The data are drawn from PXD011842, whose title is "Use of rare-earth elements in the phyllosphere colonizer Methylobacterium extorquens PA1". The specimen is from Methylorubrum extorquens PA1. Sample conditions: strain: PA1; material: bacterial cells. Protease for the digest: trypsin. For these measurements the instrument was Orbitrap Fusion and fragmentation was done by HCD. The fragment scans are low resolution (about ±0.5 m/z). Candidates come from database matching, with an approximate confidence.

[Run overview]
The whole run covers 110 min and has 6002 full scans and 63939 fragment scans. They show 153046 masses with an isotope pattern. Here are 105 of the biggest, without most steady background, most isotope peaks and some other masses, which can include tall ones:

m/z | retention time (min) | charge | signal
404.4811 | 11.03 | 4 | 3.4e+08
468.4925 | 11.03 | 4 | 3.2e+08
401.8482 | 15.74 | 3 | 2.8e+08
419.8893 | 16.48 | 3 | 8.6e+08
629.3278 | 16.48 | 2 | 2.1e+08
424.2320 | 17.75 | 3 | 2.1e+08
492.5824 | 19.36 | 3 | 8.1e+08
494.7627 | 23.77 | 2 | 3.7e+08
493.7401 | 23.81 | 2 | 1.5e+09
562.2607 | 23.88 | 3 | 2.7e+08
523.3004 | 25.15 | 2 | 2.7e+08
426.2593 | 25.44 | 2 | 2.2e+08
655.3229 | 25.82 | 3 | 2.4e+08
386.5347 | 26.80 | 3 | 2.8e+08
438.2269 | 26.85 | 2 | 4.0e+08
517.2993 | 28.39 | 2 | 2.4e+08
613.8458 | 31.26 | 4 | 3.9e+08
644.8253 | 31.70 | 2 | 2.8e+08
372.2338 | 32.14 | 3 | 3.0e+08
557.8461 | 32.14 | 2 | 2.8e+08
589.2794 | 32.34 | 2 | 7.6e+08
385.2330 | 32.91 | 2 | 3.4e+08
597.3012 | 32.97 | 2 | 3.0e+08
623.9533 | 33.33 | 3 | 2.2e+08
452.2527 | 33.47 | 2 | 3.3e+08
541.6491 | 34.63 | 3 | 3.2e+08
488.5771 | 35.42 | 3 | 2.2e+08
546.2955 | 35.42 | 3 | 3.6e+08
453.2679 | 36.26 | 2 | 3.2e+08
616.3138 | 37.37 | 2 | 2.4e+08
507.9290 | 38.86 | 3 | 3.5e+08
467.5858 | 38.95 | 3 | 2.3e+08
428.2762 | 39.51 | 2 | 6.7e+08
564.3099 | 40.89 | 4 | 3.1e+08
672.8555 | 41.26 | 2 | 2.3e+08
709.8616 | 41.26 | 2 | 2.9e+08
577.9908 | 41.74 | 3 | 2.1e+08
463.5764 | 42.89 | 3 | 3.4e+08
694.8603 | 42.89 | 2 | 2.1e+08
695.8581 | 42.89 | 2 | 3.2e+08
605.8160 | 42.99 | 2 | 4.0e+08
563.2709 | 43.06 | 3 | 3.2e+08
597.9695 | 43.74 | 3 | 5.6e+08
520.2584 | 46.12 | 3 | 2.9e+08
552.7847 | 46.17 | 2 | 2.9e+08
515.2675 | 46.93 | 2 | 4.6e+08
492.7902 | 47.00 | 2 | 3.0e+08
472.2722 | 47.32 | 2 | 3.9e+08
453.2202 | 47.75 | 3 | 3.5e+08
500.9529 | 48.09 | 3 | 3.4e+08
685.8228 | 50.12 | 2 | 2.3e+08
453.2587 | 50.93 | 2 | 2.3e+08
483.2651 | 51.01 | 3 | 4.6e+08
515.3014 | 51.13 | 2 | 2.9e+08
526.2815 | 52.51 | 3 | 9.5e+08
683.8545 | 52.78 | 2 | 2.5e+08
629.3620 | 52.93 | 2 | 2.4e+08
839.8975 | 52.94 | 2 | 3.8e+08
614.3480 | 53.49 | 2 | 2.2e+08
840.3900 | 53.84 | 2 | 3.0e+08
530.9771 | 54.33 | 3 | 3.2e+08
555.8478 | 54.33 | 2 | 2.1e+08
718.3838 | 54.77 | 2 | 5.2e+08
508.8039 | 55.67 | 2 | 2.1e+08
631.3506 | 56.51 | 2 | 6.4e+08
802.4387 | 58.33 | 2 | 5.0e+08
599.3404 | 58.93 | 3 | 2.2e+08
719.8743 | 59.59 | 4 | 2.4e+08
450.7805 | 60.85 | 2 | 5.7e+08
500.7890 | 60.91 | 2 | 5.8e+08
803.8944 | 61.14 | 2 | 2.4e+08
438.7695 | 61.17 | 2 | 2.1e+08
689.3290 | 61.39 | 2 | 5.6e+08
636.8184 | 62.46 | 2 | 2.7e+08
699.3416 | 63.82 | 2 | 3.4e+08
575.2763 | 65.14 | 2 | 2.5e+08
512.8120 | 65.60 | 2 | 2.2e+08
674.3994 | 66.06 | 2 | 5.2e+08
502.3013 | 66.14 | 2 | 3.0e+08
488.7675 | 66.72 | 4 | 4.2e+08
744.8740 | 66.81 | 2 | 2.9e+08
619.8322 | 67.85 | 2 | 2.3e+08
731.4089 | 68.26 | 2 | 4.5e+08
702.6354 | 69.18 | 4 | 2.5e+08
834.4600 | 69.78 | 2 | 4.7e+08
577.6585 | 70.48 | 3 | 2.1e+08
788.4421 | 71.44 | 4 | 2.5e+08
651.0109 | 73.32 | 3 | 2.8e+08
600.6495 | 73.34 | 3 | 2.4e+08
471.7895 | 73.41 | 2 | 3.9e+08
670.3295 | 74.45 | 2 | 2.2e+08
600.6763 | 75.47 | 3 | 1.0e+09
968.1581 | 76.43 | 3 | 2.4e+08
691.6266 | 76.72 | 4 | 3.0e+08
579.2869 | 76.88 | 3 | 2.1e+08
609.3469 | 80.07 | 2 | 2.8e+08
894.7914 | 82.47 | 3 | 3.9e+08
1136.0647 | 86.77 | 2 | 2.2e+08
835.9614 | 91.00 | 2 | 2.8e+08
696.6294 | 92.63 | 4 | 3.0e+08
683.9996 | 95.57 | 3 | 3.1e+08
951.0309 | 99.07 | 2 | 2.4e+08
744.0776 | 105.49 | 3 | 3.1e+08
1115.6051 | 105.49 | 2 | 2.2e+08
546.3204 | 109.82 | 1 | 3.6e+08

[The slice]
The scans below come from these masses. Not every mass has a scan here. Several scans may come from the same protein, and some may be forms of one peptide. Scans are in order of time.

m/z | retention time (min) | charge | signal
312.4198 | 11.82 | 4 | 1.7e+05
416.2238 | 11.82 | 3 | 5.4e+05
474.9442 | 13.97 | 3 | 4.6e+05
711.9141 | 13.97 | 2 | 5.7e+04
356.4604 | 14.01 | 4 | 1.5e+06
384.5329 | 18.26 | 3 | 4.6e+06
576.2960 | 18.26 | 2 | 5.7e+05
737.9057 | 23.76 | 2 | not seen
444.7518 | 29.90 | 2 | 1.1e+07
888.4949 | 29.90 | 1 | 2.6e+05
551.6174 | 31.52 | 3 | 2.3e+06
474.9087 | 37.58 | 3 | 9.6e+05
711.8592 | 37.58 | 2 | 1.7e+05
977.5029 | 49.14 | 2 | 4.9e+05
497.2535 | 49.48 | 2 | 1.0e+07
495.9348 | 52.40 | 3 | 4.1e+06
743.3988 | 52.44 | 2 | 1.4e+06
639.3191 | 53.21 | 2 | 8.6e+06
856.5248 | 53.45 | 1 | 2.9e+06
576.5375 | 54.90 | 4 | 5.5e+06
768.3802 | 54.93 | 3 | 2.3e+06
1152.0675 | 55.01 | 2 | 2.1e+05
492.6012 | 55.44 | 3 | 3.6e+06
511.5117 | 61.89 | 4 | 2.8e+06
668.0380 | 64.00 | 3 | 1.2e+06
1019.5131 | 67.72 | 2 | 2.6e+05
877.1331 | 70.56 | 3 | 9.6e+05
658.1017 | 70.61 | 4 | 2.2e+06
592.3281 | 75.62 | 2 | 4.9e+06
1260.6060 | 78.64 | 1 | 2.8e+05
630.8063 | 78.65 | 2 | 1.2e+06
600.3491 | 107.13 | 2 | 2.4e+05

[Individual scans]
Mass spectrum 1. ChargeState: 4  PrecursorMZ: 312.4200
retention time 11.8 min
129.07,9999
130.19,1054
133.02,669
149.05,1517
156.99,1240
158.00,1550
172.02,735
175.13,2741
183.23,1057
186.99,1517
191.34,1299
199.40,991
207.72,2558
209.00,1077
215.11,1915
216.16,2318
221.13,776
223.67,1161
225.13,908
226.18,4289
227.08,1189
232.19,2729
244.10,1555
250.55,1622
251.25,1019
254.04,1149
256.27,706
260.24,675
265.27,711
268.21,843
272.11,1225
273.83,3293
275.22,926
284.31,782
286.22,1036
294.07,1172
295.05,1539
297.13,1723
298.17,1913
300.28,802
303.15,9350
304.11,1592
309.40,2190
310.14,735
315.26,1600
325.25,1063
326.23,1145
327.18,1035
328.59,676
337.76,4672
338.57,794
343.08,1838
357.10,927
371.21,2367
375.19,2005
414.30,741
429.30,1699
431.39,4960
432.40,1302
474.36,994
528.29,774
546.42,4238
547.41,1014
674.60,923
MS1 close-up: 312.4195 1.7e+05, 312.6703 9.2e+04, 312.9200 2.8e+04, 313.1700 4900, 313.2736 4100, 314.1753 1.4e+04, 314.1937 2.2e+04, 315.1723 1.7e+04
Annotated peaks:
m/z 175.13: y1
m/z 215.11: y2-NH3
m/z 232.19: y2
m/z 260.24: b2
m/z 273.83: y5 2+
m/z 286.22: y3-NH3
m/z 303.15: y3
m/z 309.40: y6 2+
m/z 337.76: y7 2+
m/z 375.19: b3
m/z 414.30: y4-NH3
m/z 431.39: y4
m/z 432.40: y4 isotope
m/z 474.36: b4
m/z 546.42: y5
m/z 547.41: y5 isotope
Rank 1: MKDVVGADKAGR
Posterior probability: 0.99
Close rivals: n/a

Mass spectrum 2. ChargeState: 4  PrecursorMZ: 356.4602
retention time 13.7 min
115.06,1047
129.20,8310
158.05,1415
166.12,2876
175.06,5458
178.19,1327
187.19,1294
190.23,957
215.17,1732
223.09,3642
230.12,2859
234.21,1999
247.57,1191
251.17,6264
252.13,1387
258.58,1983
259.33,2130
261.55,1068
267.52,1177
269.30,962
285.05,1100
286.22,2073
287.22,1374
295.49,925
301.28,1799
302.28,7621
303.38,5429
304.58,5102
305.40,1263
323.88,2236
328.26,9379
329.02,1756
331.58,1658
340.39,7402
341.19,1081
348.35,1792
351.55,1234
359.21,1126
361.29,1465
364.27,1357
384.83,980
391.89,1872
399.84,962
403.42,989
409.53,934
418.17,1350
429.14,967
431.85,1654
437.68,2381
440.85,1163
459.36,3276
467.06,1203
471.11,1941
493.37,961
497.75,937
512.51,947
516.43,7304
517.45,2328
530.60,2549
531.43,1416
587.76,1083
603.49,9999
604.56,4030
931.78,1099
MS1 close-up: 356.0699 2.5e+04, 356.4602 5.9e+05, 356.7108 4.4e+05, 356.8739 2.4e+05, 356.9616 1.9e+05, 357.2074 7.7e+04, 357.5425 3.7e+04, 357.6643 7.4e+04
Annotated peaks:
m/z 175.06: y1
m/z 223.09: a2
m/z 251.17: b2
m/z 302.28: y6 2+
m/z 361.29: b7 2+
m/z 364.27: b3
m/z 391.89: y12 3+
m/z 409.53: y8 2+
m/z 437.68: y9 2+ or y13 3+
m/z 459.36: y4
m/z 516.43: y5
m/z 517.45: y5 isotope
m/z 530.60: y11 2+
m/z 603.49: y6
m/z 604.56: y6 isotope
Rank 1: IHLKGGDVSGGVKR
Posterior probability: 0.99
Close rivals: n/a

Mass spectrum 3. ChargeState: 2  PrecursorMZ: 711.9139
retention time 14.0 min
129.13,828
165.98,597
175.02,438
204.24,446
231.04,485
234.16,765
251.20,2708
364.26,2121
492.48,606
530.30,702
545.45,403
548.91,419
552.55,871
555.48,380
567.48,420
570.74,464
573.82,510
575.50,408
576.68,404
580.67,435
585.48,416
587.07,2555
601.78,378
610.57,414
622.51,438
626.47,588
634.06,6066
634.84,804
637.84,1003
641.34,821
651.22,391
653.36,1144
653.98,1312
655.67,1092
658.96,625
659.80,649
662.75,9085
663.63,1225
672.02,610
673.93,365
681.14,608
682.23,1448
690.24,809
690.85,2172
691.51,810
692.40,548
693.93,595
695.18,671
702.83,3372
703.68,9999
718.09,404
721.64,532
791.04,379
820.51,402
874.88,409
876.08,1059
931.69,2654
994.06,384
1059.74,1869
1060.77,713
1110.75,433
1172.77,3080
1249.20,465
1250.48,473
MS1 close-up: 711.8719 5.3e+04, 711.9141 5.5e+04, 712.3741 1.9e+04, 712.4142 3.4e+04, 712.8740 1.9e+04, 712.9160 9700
Annotated peaks:
m/z 251.20: b2
m/z 364.26: b3
m/z 492.48: b4
m/z 585.48: y6-H2O
m/z 587.07: y12 2+
m/z 655.67: y13 2+
m/z 721.64: b7
m/z 820.51: b8
m/z 931.69: y10
m/z 1059.74: y11
m/z 1060.77: y11 isotope
m/z 1172.77: y12
Rank 1: IHLKGGDVSGGVKR
Posterior probability: 0.99
Close rivals: n/a

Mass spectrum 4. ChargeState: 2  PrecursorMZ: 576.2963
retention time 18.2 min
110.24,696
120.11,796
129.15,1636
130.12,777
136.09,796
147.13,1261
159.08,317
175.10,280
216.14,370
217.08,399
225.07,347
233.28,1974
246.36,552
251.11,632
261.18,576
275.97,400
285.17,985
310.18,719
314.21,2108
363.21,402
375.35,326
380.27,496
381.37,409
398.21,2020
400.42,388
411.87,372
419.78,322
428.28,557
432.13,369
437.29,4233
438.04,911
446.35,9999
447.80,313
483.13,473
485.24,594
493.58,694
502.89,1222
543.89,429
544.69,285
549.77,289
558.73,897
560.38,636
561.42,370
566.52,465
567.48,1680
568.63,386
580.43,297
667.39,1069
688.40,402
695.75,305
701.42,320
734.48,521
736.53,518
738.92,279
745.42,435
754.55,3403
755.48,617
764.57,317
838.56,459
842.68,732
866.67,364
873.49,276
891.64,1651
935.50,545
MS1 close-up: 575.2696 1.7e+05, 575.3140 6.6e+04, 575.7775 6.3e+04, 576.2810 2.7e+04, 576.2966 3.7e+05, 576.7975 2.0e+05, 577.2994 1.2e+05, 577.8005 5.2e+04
Annotated peaks:
m/z 110.24: Imm-H
m/z 129.15: y1-H2O
m/z 136.09: Imm-Y
m/z 147.13: y1
m/z 233.28: a2
m/z 261.18: b2
m/z 310.18: y2
m/z 363.21: y3-H2O
m/z 380.27: b3-H2O
m/z 398.21: b3
m/z 437.29: y8-H2O 2+
m/z 446.35: y8 2+
m/z 485.24: b4
m/z 502.89: y9 2+
m/z 567.48: parent-H2O 2+
m/z 667.39: y6
m/z 754.55: y7
m/z 755.48: y7 isotope
m/z 873.49: y8-H2O
m/z 891.64: y8
Rank 1: FLHSTGQAYK
Posterior probability: 0.99
Close rivals: n/a

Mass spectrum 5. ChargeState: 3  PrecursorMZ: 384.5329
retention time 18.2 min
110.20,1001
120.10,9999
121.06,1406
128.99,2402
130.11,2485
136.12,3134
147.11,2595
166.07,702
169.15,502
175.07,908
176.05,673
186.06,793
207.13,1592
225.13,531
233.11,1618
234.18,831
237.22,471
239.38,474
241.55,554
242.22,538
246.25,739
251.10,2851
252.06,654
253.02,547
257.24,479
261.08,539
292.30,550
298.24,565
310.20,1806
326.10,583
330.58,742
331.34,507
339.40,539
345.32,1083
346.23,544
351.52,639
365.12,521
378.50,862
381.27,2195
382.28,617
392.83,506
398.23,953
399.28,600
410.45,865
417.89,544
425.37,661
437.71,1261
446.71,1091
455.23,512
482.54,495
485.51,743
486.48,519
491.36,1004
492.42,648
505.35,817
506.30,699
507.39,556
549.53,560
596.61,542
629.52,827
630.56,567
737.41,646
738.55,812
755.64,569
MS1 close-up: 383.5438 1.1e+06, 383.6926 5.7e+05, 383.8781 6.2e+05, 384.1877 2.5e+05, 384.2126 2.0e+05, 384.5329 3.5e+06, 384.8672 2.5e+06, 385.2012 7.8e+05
The same neutral mass as scan 4, in a different charge state and at about the same time. The peaks in common include scan 4's b2, b3, y1, y2 and y8 2+.
Annotated peaks:
m/z 110.20: Imm-H
m/z 120.10: Imm-F
m/z 130.11: y1-NH3
m/z 136.12: Imm-Y
m/z 147.11: y1
m/z 233.11: a2
m/z 261.08: b2
m/z 310.20: y2
m/z 381.27: y3
m/z 382.28: y3 isotope
m/z 398.23: b3
m/z 446.71: y8 2+
m/z 491.36: y4-H2O
Rank 1: FLHSTGQAYK
Posterior probability: 0.98
Close rivals: n/a

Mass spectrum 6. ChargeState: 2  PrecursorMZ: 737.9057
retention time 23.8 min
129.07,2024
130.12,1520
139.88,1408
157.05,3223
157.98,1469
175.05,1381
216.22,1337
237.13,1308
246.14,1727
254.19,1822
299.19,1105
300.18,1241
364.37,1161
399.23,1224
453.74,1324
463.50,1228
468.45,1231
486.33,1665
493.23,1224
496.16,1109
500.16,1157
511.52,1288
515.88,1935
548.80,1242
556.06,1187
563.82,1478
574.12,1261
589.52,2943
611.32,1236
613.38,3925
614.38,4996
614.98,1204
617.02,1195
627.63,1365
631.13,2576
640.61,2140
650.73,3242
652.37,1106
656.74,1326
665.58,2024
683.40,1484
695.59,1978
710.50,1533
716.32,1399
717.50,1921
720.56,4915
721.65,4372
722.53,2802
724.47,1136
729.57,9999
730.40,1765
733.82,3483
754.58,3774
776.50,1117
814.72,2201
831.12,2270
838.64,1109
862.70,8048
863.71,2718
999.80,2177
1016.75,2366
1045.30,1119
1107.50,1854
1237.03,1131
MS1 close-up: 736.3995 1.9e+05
Annotated peaks:
m/z 254.19: b2
m/z 613.38: y6
m/z 614.38: b12 2+
m/z 733.82: b7
m/z 862.70: b8
m/z 863.71: b8 isotope
m/z 1016.75: b10
Rank 1: RPPPITAEPGPNTK
Posterior probability: 0.65
Close rivals: n/a

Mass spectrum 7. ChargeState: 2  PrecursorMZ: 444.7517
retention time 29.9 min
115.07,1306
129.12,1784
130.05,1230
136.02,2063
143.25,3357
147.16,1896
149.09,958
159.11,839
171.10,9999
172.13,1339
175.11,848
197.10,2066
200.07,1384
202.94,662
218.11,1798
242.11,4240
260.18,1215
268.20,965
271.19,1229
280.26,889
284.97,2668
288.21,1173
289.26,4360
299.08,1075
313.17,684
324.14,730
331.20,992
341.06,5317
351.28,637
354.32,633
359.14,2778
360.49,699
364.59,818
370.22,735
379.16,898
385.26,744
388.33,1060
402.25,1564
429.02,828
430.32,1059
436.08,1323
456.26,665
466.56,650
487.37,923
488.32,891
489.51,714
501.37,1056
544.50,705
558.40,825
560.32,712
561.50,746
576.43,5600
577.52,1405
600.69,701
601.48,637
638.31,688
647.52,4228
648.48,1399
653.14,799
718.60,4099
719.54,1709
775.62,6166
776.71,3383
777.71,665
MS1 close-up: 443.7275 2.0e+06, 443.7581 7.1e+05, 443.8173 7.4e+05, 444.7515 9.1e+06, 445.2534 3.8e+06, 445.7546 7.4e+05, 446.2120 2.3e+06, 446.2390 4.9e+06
Annotated peaks:
m/z 129.12: y1-H2O
m/z 143.25: a2
m/z 147.16: y1
m/z 171.10: b2
m/z 218.11: y2
m/z 242.11: b3
m/z 271.19: y3-H2O
m/z 289.26: y3
m/z 313.17: b4
m/z 370.22: y4-H2O
m/z 388.33: y4
m/z 436.08: parent-H2O 2+
m/z 501.37: b6
m/z 576.43: y6
m/z 577.52: y6 isotope
m/z 647.52: y7
m/z 648.48: y7 isotope
m/z 718.60: y8
m/z 719.54: y8 isotope
m/z 775.62: y9
m/z 776.71: y9 isotope
Rank 1: LGAAMGVAAK
Posterior probability: 0.99
Close rivals: n/a

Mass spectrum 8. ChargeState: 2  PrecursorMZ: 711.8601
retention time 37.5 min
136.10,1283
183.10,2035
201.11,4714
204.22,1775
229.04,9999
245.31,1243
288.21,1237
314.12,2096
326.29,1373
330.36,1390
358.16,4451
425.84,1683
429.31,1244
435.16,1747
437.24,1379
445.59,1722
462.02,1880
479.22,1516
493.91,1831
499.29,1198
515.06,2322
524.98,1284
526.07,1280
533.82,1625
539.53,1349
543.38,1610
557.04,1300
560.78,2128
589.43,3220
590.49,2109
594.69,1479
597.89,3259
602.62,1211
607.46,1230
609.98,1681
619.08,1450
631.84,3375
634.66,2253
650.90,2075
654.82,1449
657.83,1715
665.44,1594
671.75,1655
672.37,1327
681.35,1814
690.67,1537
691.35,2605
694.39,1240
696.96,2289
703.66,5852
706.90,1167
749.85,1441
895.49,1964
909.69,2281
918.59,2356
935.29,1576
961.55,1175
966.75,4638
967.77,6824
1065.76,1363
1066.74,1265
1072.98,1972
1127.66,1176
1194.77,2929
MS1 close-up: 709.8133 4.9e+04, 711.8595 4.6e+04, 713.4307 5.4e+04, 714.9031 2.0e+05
Annotated peaks:
m/z 136.10: Imm-Y
m/z 201.11: a2
m/z 204.22: y2
m/z 229.04: b2
m/z 330.36: a3
m/z 358.16: b3
m/z 429.31: a4
m/z 445.59: y4
m/z 597.89: y11 2+
m/z 909.69: y8
m/z 966.75: y9
m/z 1065.76: y10
m/z 1194.77: y11
Rank 1: LDEVGGYEDLKGK
Posterior probability: 0.99
Close rivals: n/a

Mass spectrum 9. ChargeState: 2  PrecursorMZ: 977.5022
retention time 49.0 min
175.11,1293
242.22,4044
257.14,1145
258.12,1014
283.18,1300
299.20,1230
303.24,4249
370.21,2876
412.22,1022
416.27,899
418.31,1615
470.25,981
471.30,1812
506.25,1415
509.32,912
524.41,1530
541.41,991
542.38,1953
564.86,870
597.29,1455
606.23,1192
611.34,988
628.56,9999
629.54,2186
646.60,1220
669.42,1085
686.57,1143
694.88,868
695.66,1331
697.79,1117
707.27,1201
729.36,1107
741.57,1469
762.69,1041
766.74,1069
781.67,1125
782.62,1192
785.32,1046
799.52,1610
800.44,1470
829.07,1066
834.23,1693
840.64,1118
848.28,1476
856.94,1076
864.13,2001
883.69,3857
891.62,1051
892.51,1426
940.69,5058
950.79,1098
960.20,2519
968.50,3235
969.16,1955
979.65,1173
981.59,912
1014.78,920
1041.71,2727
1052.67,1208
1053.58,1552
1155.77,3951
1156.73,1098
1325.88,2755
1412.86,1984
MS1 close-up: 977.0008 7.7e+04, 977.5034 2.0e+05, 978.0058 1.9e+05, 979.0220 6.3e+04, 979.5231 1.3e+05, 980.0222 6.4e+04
Annotated peaks:
m/z 175.11: y1
m/z 242.22: b2
m/z 303.24: y3
m/z 370.21: b3
m/z 418.31: y4
m/z 471.30: b4
m/z 524.41: b5-H2O
m/z 542.38: b5
m/z 611.34: b6-H2O or y6-NH3
m/z 628.56: y6
m/z 669.42: b7-NH3
m/z 686.57: b7
m/z 707.27: y15 2+
m/z 729.36: y7
m/z 781.67: b8-H2O
m/z 782.62: b8-NH3
m/z 799.52: b8
m/z 883.69: y9
m/z 940.69: y10
m/z 968.50: parent-H2O 2+
m/z 1014.78: b10
m/z 1041.71: y11
m/z 1053.58: b11-H2O
m/z 1155.77: y12
m/z 1156.73: y12 isotope
m/z 1325.88: y14
m/z 1412.86: y15
Rank 1: LQQTASGINTGPGTPLDGAR
Posterior probability: 0.99
Close rivals: n/a

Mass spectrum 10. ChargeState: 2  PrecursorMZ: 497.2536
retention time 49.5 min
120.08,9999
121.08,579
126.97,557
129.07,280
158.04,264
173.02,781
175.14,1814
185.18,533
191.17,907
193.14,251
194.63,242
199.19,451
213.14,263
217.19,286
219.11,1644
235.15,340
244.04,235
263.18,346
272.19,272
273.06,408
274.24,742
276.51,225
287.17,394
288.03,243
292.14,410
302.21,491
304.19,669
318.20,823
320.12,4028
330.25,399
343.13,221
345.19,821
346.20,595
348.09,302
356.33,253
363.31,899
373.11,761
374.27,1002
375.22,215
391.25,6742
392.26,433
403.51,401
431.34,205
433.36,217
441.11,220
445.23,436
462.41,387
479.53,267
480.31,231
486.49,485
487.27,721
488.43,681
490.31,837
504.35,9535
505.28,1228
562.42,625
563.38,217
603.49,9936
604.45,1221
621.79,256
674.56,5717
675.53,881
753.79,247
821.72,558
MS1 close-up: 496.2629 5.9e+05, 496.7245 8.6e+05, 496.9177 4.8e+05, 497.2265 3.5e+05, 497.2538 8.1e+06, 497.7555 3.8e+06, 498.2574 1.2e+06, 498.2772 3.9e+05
Annotated peaks:
m/z 120.08: Imm-F
m/z 173.02: b2
m/z 175.14: y1
m/z 287.17: y2-NH3
m/z 292.14: a3
m/z 304.19: y2
m/z 320.12: b3
m/z 363.31: a4
m/z 374.27: y3-NH3
m/z 375.22: y3-NH3 isotope
m/z 391.25: y3 or b4
m/z 487.27: y4-NH3
m/z 490.31: b5
m/z 504.35: y4
m/z 505.28: y4 isotope
m/z 603.49: y5
m/z 604.45: y5 isotope
m/z 674.56: y6
m/z 675.53: y6 isotope
Rank 1: GDFAVLSER
Posterior probability: 0.99
Close rivals: n/a

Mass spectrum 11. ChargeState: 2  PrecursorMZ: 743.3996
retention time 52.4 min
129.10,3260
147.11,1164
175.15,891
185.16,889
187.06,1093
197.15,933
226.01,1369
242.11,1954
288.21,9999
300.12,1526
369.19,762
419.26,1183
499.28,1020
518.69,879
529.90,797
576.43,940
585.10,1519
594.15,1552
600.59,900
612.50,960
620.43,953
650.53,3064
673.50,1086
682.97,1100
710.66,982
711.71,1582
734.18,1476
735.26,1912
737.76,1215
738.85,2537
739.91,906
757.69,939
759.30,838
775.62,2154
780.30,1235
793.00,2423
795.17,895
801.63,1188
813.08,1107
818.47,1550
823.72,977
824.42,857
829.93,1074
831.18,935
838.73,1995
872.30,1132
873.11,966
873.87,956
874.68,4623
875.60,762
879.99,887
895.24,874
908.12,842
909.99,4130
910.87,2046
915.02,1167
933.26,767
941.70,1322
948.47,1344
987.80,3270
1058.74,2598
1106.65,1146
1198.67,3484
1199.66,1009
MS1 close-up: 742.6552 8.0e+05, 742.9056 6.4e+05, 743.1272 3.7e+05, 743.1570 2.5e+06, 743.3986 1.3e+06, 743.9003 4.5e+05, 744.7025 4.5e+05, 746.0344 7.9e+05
Annotated peaks:
m/z 175.15: y1
m/z 187.06: b2
m/z 288.21: y2
m/z 300.12: b3
m/z 499.28: b5
m/z 529.90: y9 2+
m/z 594.15: y10 2+
m/z 612.50: b6
m/z 650.53: y11 2+
m/z 711.71: b7
m/z 775.62: y6
m/z 874.68: y7
m/z 875.60: y7 isotope
m/z 987.80: y8
m/z 1058.74: y9
m/z 1198.67: b11
m/z 1199.66: b11 isotope
Rank 1: GELQALVEKDDLR
Posterior probability: 0.99
Close rivals: n/a

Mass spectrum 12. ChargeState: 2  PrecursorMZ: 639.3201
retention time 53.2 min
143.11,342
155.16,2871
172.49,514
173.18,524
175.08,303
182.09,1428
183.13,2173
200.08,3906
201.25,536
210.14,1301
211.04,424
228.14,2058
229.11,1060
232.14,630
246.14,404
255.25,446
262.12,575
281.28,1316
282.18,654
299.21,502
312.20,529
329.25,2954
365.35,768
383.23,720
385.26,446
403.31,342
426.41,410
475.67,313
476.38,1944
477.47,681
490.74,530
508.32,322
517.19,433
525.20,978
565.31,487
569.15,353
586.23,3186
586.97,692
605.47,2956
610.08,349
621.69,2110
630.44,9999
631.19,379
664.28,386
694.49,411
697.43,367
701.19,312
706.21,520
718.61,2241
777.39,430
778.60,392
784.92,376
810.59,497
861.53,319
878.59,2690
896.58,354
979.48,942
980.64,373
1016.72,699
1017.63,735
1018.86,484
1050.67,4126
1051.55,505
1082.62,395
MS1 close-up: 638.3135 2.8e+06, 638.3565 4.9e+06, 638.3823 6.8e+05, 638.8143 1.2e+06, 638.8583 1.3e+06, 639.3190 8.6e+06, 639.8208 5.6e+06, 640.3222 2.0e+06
Annotated peaks:
m/z 175.08: y1
m/z 200.08: a2
m/z 210.14: b2-H2O
m/z 228.14: b2
m/z 255.25: y2-NH3
m/z 281.28: b3-H2O
m/z 299.21: b3
m/z 312.20: y3-NH3
m/z 329.25: y3
m/z 383.23: b4-NH3
m/z 476.38: y4
m/z 477.47: y4 isotope
m/z 605.47: y5
m/z 630.44: parent-H2O 2+
m/z 718.61: y6
m/z 861.53: y7-NH3
m/z 878.59: y7
m/z 979.48: y8
m/z 980.64: y8 isotope
m/z 1050.67: y9
m/z 1051.55: y9 isotope
Rank 1: QVATC[Carbamidomethyl]LEFGPR
Posterior probability: 0.99
Close rivals: n/a

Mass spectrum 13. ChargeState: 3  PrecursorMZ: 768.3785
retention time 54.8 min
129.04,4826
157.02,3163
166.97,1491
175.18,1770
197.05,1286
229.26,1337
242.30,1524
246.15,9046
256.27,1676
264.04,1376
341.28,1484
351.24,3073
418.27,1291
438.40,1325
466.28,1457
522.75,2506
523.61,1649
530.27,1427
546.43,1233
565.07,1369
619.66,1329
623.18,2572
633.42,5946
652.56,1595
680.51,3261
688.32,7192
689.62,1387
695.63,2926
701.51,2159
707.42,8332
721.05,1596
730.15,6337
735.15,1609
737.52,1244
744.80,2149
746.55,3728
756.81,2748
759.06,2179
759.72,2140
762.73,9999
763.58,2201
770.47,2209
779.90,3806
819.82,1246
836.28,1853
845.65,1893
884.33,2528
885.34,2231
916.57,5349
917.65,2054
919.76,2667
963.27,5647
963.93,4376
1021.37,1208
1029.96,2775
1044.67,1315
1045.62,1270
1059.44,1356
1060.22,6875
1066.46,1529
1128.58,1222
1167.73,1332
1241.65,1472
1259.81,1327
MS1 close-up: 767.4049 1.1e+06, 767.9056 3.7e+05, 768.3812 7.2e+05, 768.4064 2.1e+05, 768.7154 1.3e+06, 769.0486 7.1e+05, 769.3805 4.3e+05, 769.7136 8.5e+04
Annotated peaks:
m/z 157.02: a2 or y1-H2O
m/z 175.18: y1
m/z 229.26: y2-NH3
m/z 242.30: b3
m/z 246.15: y2
m/z 418.27: y4
m/z 466.28: b5
m/z 530.27: b10 2+
m/z 546.43: y5
m/z 565.07: b11-H2O 2+
m/z 623.18: y12 2+
m/z 633.42: y6
m/z 680.51: y13 2+
m/z 688.32: y19 3+
m/z 707.42: y20 3+
m/z 721.05: b14-H2O 2+
m/z 730.15: b14 2+
m/z 746.55: y7
m/z 762.73: parent-H2O 3+
m/z 770.47: b15-H2O 2+
m/z 819.82: y15 2+
m/z 836.28: b16 2+
m/z 845.65: y8
m/z 884.33: y16 2+
m/z 916.57: y9
m/z 917.65: y9 isotope
m/z 919.76: y17 2+
m/z 963.27: y18 2+
m/z 1029.96: b20 2+
m/z 1044.67: y10
m/z 1059.44: b10
m/z 1060.22: y20 2+
m/z 1128.58: b11-H2O
m/z 1241.65: b12-H2O
m/z 1259.81: b12
Rank 1: AIGHSAEYDDSLKAVLSQGDAR
Posterior probability: 0.99
Close rivals: n/a

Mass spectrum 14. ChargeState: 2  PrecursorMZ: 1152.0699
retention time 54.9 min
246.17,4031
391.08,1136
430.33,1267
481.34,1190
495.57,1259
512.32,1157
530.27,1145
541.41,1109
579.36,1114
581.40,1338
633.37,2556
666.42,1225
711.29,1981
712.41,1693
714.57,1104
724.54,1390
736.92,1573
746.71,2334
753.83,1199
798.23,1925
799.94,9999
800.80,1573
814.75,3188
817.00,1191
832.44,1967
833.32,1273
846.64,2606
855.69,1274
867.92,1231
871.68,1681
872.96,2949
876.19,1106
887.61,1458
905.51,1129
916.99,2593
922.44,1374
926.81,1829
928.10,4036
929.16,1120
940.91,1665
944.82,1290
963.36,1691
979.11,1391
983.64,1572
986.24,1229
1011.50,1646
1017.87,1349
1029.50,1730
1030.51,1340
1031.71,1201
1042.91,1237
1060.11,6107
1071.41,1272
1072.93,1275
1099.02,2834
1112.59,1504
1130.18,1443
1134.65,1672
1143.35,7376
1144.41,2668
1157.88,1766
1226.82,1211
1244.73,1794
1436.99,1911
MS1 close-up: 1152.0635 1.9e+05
The same neutral mass as scan 13, in a different charge state and at about the same time. The peaks in common include scan 13's y2, y6 and y20 2+.
Annotated peaks:
m/z 246.17: y2
m/z 579.36: y11 2+
m/z 633.37: y6
m/z 666.42: b7
m/z 1060.11: y20 2+
m/z 1143.35: parent-H2O 2+
m/z 1157.88: y11
m/z 1226.82: y12-H2O
m/z 1244.73: y12
Rank 1: AIGHSAEYDDSLKAVLSQGDAR
Posterior probability: 0.90
Close rivals: n/a

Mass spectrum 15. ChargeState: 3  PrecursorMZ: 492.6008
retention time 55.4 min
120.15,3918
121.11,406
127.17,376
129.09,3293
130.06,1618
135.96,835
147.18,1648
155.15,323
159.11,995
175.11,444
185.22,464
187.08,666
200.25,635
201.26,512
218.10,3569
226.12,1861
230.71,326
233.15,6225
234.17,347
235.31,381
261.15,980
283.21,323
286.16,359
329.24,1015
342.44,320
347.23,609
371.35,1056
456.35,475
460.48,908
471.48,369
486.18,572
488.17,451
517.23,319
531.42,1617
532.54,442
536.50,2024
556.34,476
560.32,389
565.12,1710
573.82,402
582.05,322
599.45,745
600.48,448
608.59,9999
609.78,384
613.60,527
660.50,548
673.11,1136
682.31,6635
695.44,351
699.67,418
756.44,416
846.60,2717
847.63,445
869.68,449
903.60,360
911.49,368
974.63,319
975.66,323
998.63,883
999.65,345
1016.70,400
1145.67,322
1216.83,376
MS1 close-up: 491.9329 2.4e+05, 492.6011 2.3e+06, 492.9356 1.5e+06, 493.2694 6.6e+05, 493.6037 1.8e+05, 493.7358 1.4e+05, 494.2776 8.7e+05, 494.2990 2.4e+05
Annotated peaks:
m/z 120.15: Imm-F
m/z 129.09: y1-H2O
m/z 147.18: y1
m/z 159.11: Imm-W
m/z 200.25: y2-H2O
m/z 218.10: y2
m/z 230.71: y4 2+
m/z 233.15: a2
m/z 261.15: b2
m/z 329.24: y3-H2O
m/z 347.23: y3
m/z 460.48: y4
m/z 531.42: y5
m/z 532.54: y5 isotope
m/z 536.50: y9 2+
m/z 565.12: y10 2+
m/z 608.59: y11 2+
m/z 660.50: y6
m/z 673.11: y12-H2O 2+
m/z 682.31: y12 2+
m/z 846.60: y7
m/z 847.63: y7 isotope
m/z 974.63: y8
m/z 998.63: b9-H2O
m/z 999.65: b9-H2O isotope
m/z 1016.70: b9
Rank 1: IFSGPKWEALEAK
Posterior probability: 0.99
Close rivals: n/a

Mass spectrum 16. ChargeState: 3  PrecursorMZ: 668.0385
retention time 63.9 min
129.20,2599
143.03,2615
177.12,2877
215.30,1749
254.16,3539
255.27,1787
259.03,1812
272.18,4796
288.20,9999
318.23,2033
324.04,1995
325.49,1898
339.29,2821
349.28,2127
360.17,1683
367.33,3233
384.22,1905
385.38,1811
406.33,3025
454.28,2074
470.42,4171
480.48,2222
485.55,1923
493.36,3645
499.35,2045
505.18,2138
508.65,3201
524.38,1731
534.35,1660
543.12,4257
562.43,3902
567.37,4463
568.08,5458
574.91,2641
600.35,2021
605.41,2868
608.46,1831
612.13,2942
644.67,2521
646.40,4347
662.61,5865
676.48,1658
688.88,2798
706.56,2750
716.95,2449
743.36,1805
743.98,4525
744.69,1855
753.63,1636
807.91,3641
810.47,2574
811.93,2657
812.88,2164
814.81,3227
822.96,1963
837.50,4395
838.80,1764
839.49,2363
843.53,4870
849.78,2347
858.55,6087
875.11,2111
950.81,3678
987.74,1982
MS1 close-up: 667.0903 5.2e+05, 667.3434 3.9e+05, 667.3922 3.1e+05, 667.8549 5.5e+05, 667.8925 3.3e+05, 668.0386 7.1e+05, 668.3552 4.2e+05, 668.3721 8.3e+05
Annotated peaks:
m/z 177.12: a2
m/z 288.20: y2
m/z 318.23: b3
m/z 499.35: b5-H2O or b10-H2O 2+
m/z 508.65: b10 2+
m/z 562.43: y15 3+
m/z 600.35: y16 3+
m/z 605.41: b12-H2O 2+
m/z 646.40: y5
m/z 743.36: y13 2+ or b14 2+
m/z 807.91: y14 2+
m/z 987.74: y8
Rank 1: GFIAKGELQALVEKDDLR
Posterior probability: 0.90
Close rivals: n/a

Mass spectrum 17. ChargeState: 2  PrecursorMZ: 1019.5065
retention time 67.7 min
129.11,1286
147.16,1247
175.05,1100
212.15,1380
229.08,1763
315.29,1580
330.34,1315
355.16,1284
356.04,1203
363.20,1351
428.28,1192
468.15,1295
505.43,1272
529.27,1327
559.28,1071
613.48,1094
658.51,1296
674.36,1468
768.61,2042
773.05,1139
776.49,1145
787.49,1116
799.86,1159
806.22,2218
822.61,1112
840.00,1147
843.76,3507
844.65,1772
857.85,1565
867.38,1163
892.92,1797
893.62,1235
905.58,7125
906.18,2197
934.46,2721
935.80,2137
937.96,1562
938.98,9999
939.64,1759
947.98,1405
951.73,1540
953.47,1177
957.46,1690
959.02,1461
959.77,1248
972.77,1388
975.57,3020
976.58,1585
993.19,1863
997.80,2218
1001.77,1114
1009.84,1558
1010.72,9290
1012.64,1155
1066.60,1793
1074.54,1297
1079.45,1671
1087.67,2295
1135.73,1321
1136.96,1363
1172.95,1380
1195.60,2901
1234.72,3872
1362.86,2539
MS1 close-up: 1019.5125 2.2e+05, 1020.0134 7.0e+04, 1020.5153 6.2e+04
Annotated peaks:
m/z 147.16: y1
m/z 229.08: b2
m/z 363.20: y3
m/z 428.28: b4
m/z 505.43: y5
m/z 529.27: b5
m/z 658.51: b6-H2O
m/z 776.49: a7
m/z 787.49: b7-NH3
m/z 806.22: y14 2+
m/z 843.76: y8
m/z 844.65: y8 isotope
m/z 905.58: y16 2+
m/z 934.46: b8-NH3
m/z 951.73: b8
m/z 972.77: y9
m/z 1010.72: parent-H2O 2+
m/z 1066.60: b9
m/z 1087.67: y10
m/z 1195.60: b10
m/z 1234.72: y11
m/z 1362.86: y12
Rank 1: LDAQTFKFDEPLQAATDK
Posterior probability: 0.99
Close rivals: n/a

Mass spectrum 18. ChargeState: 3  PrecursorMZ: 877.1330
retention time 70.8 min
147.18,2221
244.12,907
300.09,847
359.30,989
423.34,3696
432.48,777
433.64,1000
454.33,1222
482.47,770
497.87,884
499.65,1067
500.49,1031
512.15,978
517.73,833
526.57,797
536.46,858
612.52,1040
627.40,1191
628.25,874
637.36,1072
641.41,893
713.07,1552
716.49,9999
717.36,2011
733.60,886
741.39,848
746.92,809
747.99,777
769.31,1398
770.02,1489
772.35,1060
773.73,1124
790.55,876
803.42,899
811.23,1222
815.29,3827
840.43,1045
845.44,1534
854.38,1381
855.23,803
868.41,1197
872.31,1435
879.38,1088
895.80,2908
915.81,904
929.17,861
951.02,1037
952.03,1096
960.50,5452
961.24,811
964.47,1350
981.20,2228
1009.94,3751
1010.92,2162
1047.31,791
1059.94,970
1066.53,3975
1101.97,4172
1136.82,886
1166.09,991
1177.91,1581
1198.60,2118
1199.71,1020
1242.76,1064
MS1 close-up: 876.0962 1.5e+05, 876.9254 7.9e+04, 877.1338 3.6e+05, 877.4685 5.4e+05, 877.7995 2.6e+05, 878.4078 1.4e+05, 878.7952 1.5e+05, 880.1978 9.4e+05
Against scan 11, this peptide measures about 1143.59 Da heavier. The peaks in common include scan 11's b3, b6 and b11. Moved by the same mass, divided by the ion's charge: scan 11's y9 2+ to 1101.97 (y20 2+ here), y10 2+ to 1166.09 (y21 2+ here).
Annotated peaks:
m/z 147.18: y1
m/z 300.09: b3
m/z 423.34: y3
m/z 482.47: b5-NH3
m/z 536.46: y4
m/z 612.52: b6
m/z 716.49: y13 2+
m/z 815.29: y22 3+
m/z 840.43: b8
m/z 895.80: y16 2+
m/z 960.50: y17 2+
m/z 1009.94: y18 2+
m/z 1047.31: b20 2+
m/z 1066.53: y19 2+
m/z 1101.97: y20 2+
m/z 1166.09: y21 2+
m/z 1177.91: b22 2+
m/z 1198.60: b11
m/z 1199.71: b11 isotope
Rank 1: GELQALVEKDDLRGVTSNPAIFEK
Posterior probability: 0.99
Close rivals: n/a

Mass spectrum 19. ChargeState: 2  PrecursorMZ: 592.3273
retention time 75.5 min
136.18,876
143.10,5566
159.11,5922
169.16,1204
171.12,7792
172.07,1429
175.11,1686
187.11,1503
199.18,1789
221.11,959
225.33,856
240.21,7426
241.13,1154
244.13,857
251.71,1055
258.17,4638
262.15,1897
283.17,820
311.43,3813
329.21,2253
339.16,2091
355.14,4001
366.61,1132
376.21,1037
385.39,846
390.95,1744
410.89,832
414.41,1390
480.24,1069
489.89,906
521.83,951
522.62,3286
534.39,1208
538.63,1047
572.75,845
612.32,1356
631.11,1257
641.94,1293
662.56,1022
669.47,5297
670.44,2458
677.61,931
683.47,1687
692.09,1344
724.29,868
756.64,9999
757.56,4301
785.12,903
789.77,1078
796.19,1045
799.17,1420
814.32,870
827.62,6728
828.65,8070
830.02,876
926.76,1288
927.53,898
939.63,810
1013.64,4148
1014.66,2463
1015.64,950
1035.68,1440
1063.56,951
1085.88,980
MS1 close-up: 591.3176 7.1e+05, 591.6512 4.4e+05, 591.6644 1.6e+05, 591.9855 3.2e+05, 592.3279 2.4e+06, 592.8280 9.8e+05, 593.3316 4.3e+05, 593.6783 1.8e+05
Annotated peaks:
m/z 143.10: a2
m/z 171.12: b2
m/z 175.11: y1
m/z 240.21: b3-H2O
m/z 258.17: b3
m/z 262.15: y2
m/z 329.21: a4
m/z 339.16: b4-H2O
m/z 414.41: y7 2+
m/z 522.62: y4
m/z 662.56: b7
m/z 669.47: y5
m/z 670.44: y5 isotope
m/z 756.64: y6
m/z 757.56: y6 isotope
m/z 827.62: y7
m/z 926.76: y8
m/z 1013.64: y9
m/z 1014.66: y9 isotope
Rank 1: VASVASFFISR
Posterior probability: 0.99
Close rivals: n/a

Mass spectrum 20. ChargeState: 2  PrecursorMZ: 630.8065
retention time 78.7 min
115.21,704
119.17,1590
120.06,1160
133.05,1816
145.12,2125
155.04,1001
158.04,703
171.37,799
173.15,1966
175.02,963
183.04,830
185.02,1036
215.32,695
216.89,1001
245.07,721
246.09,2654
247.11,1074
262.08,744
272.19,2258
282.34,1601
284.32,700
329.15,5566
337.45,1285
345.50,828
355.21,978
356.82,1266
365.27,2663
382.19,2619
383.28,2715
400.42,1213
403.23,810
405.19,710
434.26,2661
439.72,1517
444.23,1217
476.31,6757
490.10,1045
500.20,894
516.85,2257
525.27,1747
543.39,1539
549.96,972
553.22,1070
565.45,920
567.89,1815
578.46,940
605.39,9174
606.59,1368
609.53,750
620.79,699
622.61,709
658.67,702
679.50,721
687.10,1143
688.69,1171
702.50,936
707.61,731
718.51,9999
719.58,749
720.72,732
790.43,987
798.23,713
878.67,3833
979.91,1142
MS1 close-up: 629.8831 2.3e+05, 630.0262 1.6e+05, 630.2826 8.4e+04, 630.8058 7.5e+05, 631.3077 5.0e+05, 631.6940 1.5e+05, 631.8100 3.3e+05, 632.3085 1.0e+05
Against scan 12, the neutral mass is about 17.03 Da lighter. The peaks in common include that scan's y1, y3, y4, y5, y6 and y7. Shifted by that mass: that scan's b3 to 282.34.
Annotated peaks:
m/z 158.04: y1-NH3
m/z 175.02: y1
m/z 272.19: y2
m/z 282.34: b3
m/z 329.15: y3
m/z 355.21: a4
m/z 365.27: b4-H2O
m/z 383.28: b4
m/z 476.31: y4
m/z 525.27: b5-H2O
m/z 543.39: b5
m/z 605.39: y5
m/z 718.51: y6
m/z 719.58: y6 isotope
m/z 878.67: y7
Rank 1: [Gln->pyro-Glu]-QVATC[Carbamidomethyl]LEFGPR
Posterior probability: 0.99
Close rivals: n/a

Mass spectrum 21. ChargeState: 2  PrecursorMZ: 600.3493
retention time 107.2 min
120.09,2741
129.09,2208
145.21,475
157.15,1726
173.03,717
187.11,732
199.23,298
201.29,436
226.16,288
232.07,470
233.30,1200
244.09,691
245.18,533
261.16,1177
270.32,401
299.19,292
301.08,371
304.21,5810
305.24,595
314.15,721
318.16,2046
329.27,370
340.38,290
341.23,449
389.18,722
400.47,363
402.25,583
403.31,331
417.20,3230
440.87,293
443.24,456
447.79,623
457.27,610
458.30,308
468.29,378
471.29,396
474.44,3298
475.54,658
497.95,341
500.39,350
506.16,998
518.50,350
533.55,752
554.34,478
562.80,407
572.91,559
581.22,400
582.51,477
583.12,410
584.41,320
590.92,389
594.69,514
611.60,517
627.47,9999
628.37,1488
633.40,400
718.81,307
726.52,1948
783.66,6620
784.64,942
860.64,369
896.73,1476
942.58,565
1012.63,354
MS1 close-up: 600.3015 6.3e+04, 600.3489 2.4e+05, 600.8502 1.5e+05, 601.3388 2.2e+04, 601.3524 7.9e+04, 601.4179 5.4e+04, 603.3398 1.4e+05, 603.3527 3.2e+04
Annotated peaks:
m/z 120.09: Imm-F
m/z 129.09: a1
m/z 157.15: b1
m/z 304.21: b2
m/z 402.25: y4
m/z 417.20: b3
m/z 474.44: b4
m/z 475.54: b4 isotope
m/z 627.47: y6
m/z 628.37: y6 isotope
m/z 726.52: y7
m/z 783.66: y8
m/z 784.64: y8 isotope
m/z 896.73: y9
Rank 1: [Carbamyl]-IFLGVPQIGGR
Posterior probability: 0.90
Close rivals: n/a

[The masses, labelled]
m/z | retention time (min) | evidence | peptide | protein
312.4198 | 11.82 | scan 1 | MKDVVGADKAGR | tal
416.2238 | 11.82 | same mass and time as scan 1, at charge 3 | MKDVVGADKAGR | tal
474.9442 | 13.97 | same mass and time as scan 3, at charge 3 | IHLKGGDVSGGVKR | tal
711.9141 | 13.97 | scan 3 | IHLKGGDVSGGVKR | tal
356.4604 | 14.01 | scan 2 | IHLKGGDVSGGVKR | tal
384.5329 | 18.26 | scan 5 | FLHSTGQAYK | tal
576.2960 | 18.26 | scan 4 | FLHSTGQAYK | tal
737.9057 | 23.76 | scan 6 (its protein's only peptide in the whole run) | RPPPITAEPGPNTK (uncertain) | Endonuclease/exonuclease/phosphatase family protein (A0AAX3WE32), if the peptide is right (rests on one peptide)
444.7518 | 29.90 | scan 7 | LGAAMGVAAK | tal
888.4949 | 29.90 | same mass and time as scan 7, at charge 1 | LGAAMGVAAK | tal
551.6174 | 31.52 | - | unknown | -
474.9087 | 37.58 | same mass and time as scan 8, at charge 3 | LDEVGGYEDLKGK | tal
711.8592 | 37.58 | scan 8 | LDEVGGYEDLKGK | tal
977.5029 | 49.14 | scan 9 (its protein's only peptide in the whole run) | LQQTASGINTGPGTPLDGAR | DUF3224 domain-containing protein (A0A1S1P5R9) (rests on one peptide)
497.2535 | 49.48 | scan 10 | GDFAVLSER | tal
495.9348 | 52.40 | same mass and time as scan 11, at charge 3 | GELQALVEKDDLR | tal
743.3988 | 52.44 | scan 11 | GELQALVEKDDLR | tal
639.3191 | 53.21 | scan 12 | QVATC[Carbamidomethyl]LEFGPR | tal
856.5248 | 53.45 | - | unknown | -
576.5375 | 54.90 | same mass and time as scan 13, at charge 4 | AIGHSAEYDDSLKAVLSQGDAR | tal
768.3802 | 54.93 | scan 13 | AIGHSAEYDDSLKAVLSQGDAR | tal
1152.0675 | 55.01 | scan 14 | AIGHSAEYDDSLKAVLSQGDAR | tal
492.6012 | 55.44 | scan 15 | IFSGPKWEALEAK | a variant or close relative of tal
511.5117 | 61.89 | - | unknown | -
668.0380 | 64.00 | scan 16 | GFIAKGELQALVEKDDLR | tal
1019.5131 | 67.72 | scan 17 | LDAQTFKFDEPLQAATDK | tal
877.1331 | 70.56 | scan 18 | GELQALVEKDDLRGVTSNPAIFEK | tal
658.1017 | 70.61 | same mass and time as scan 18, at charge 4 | GELQALVEKDDLRGVTSNPAIFEK | tal
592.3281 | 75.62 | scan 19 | VASVASFFISR | tal
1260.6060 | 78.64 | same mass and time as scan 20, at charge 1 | [Gln->pyro-Glu]-QVATC[Carbamidomethyl]LEFGPR | tal
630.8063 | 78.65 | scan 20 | [Gln->pyro-Glu]-QVATC[Carbamidomethyl]LEFGPR | tal
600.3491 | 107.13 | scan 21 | [Carbamyl]-IFLGVPQIGGR | tal

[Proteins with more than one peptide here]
- Scans 1, 2, 3, 4, 5, 7, 8, 10, 11, 12, 13, 14, 15, 16, 17, 18, 19, 20 and 21: 15 peptides of Transaldolase (tal, A0AAX3WE21, Methylorubrum extorquens) or of its close relatives.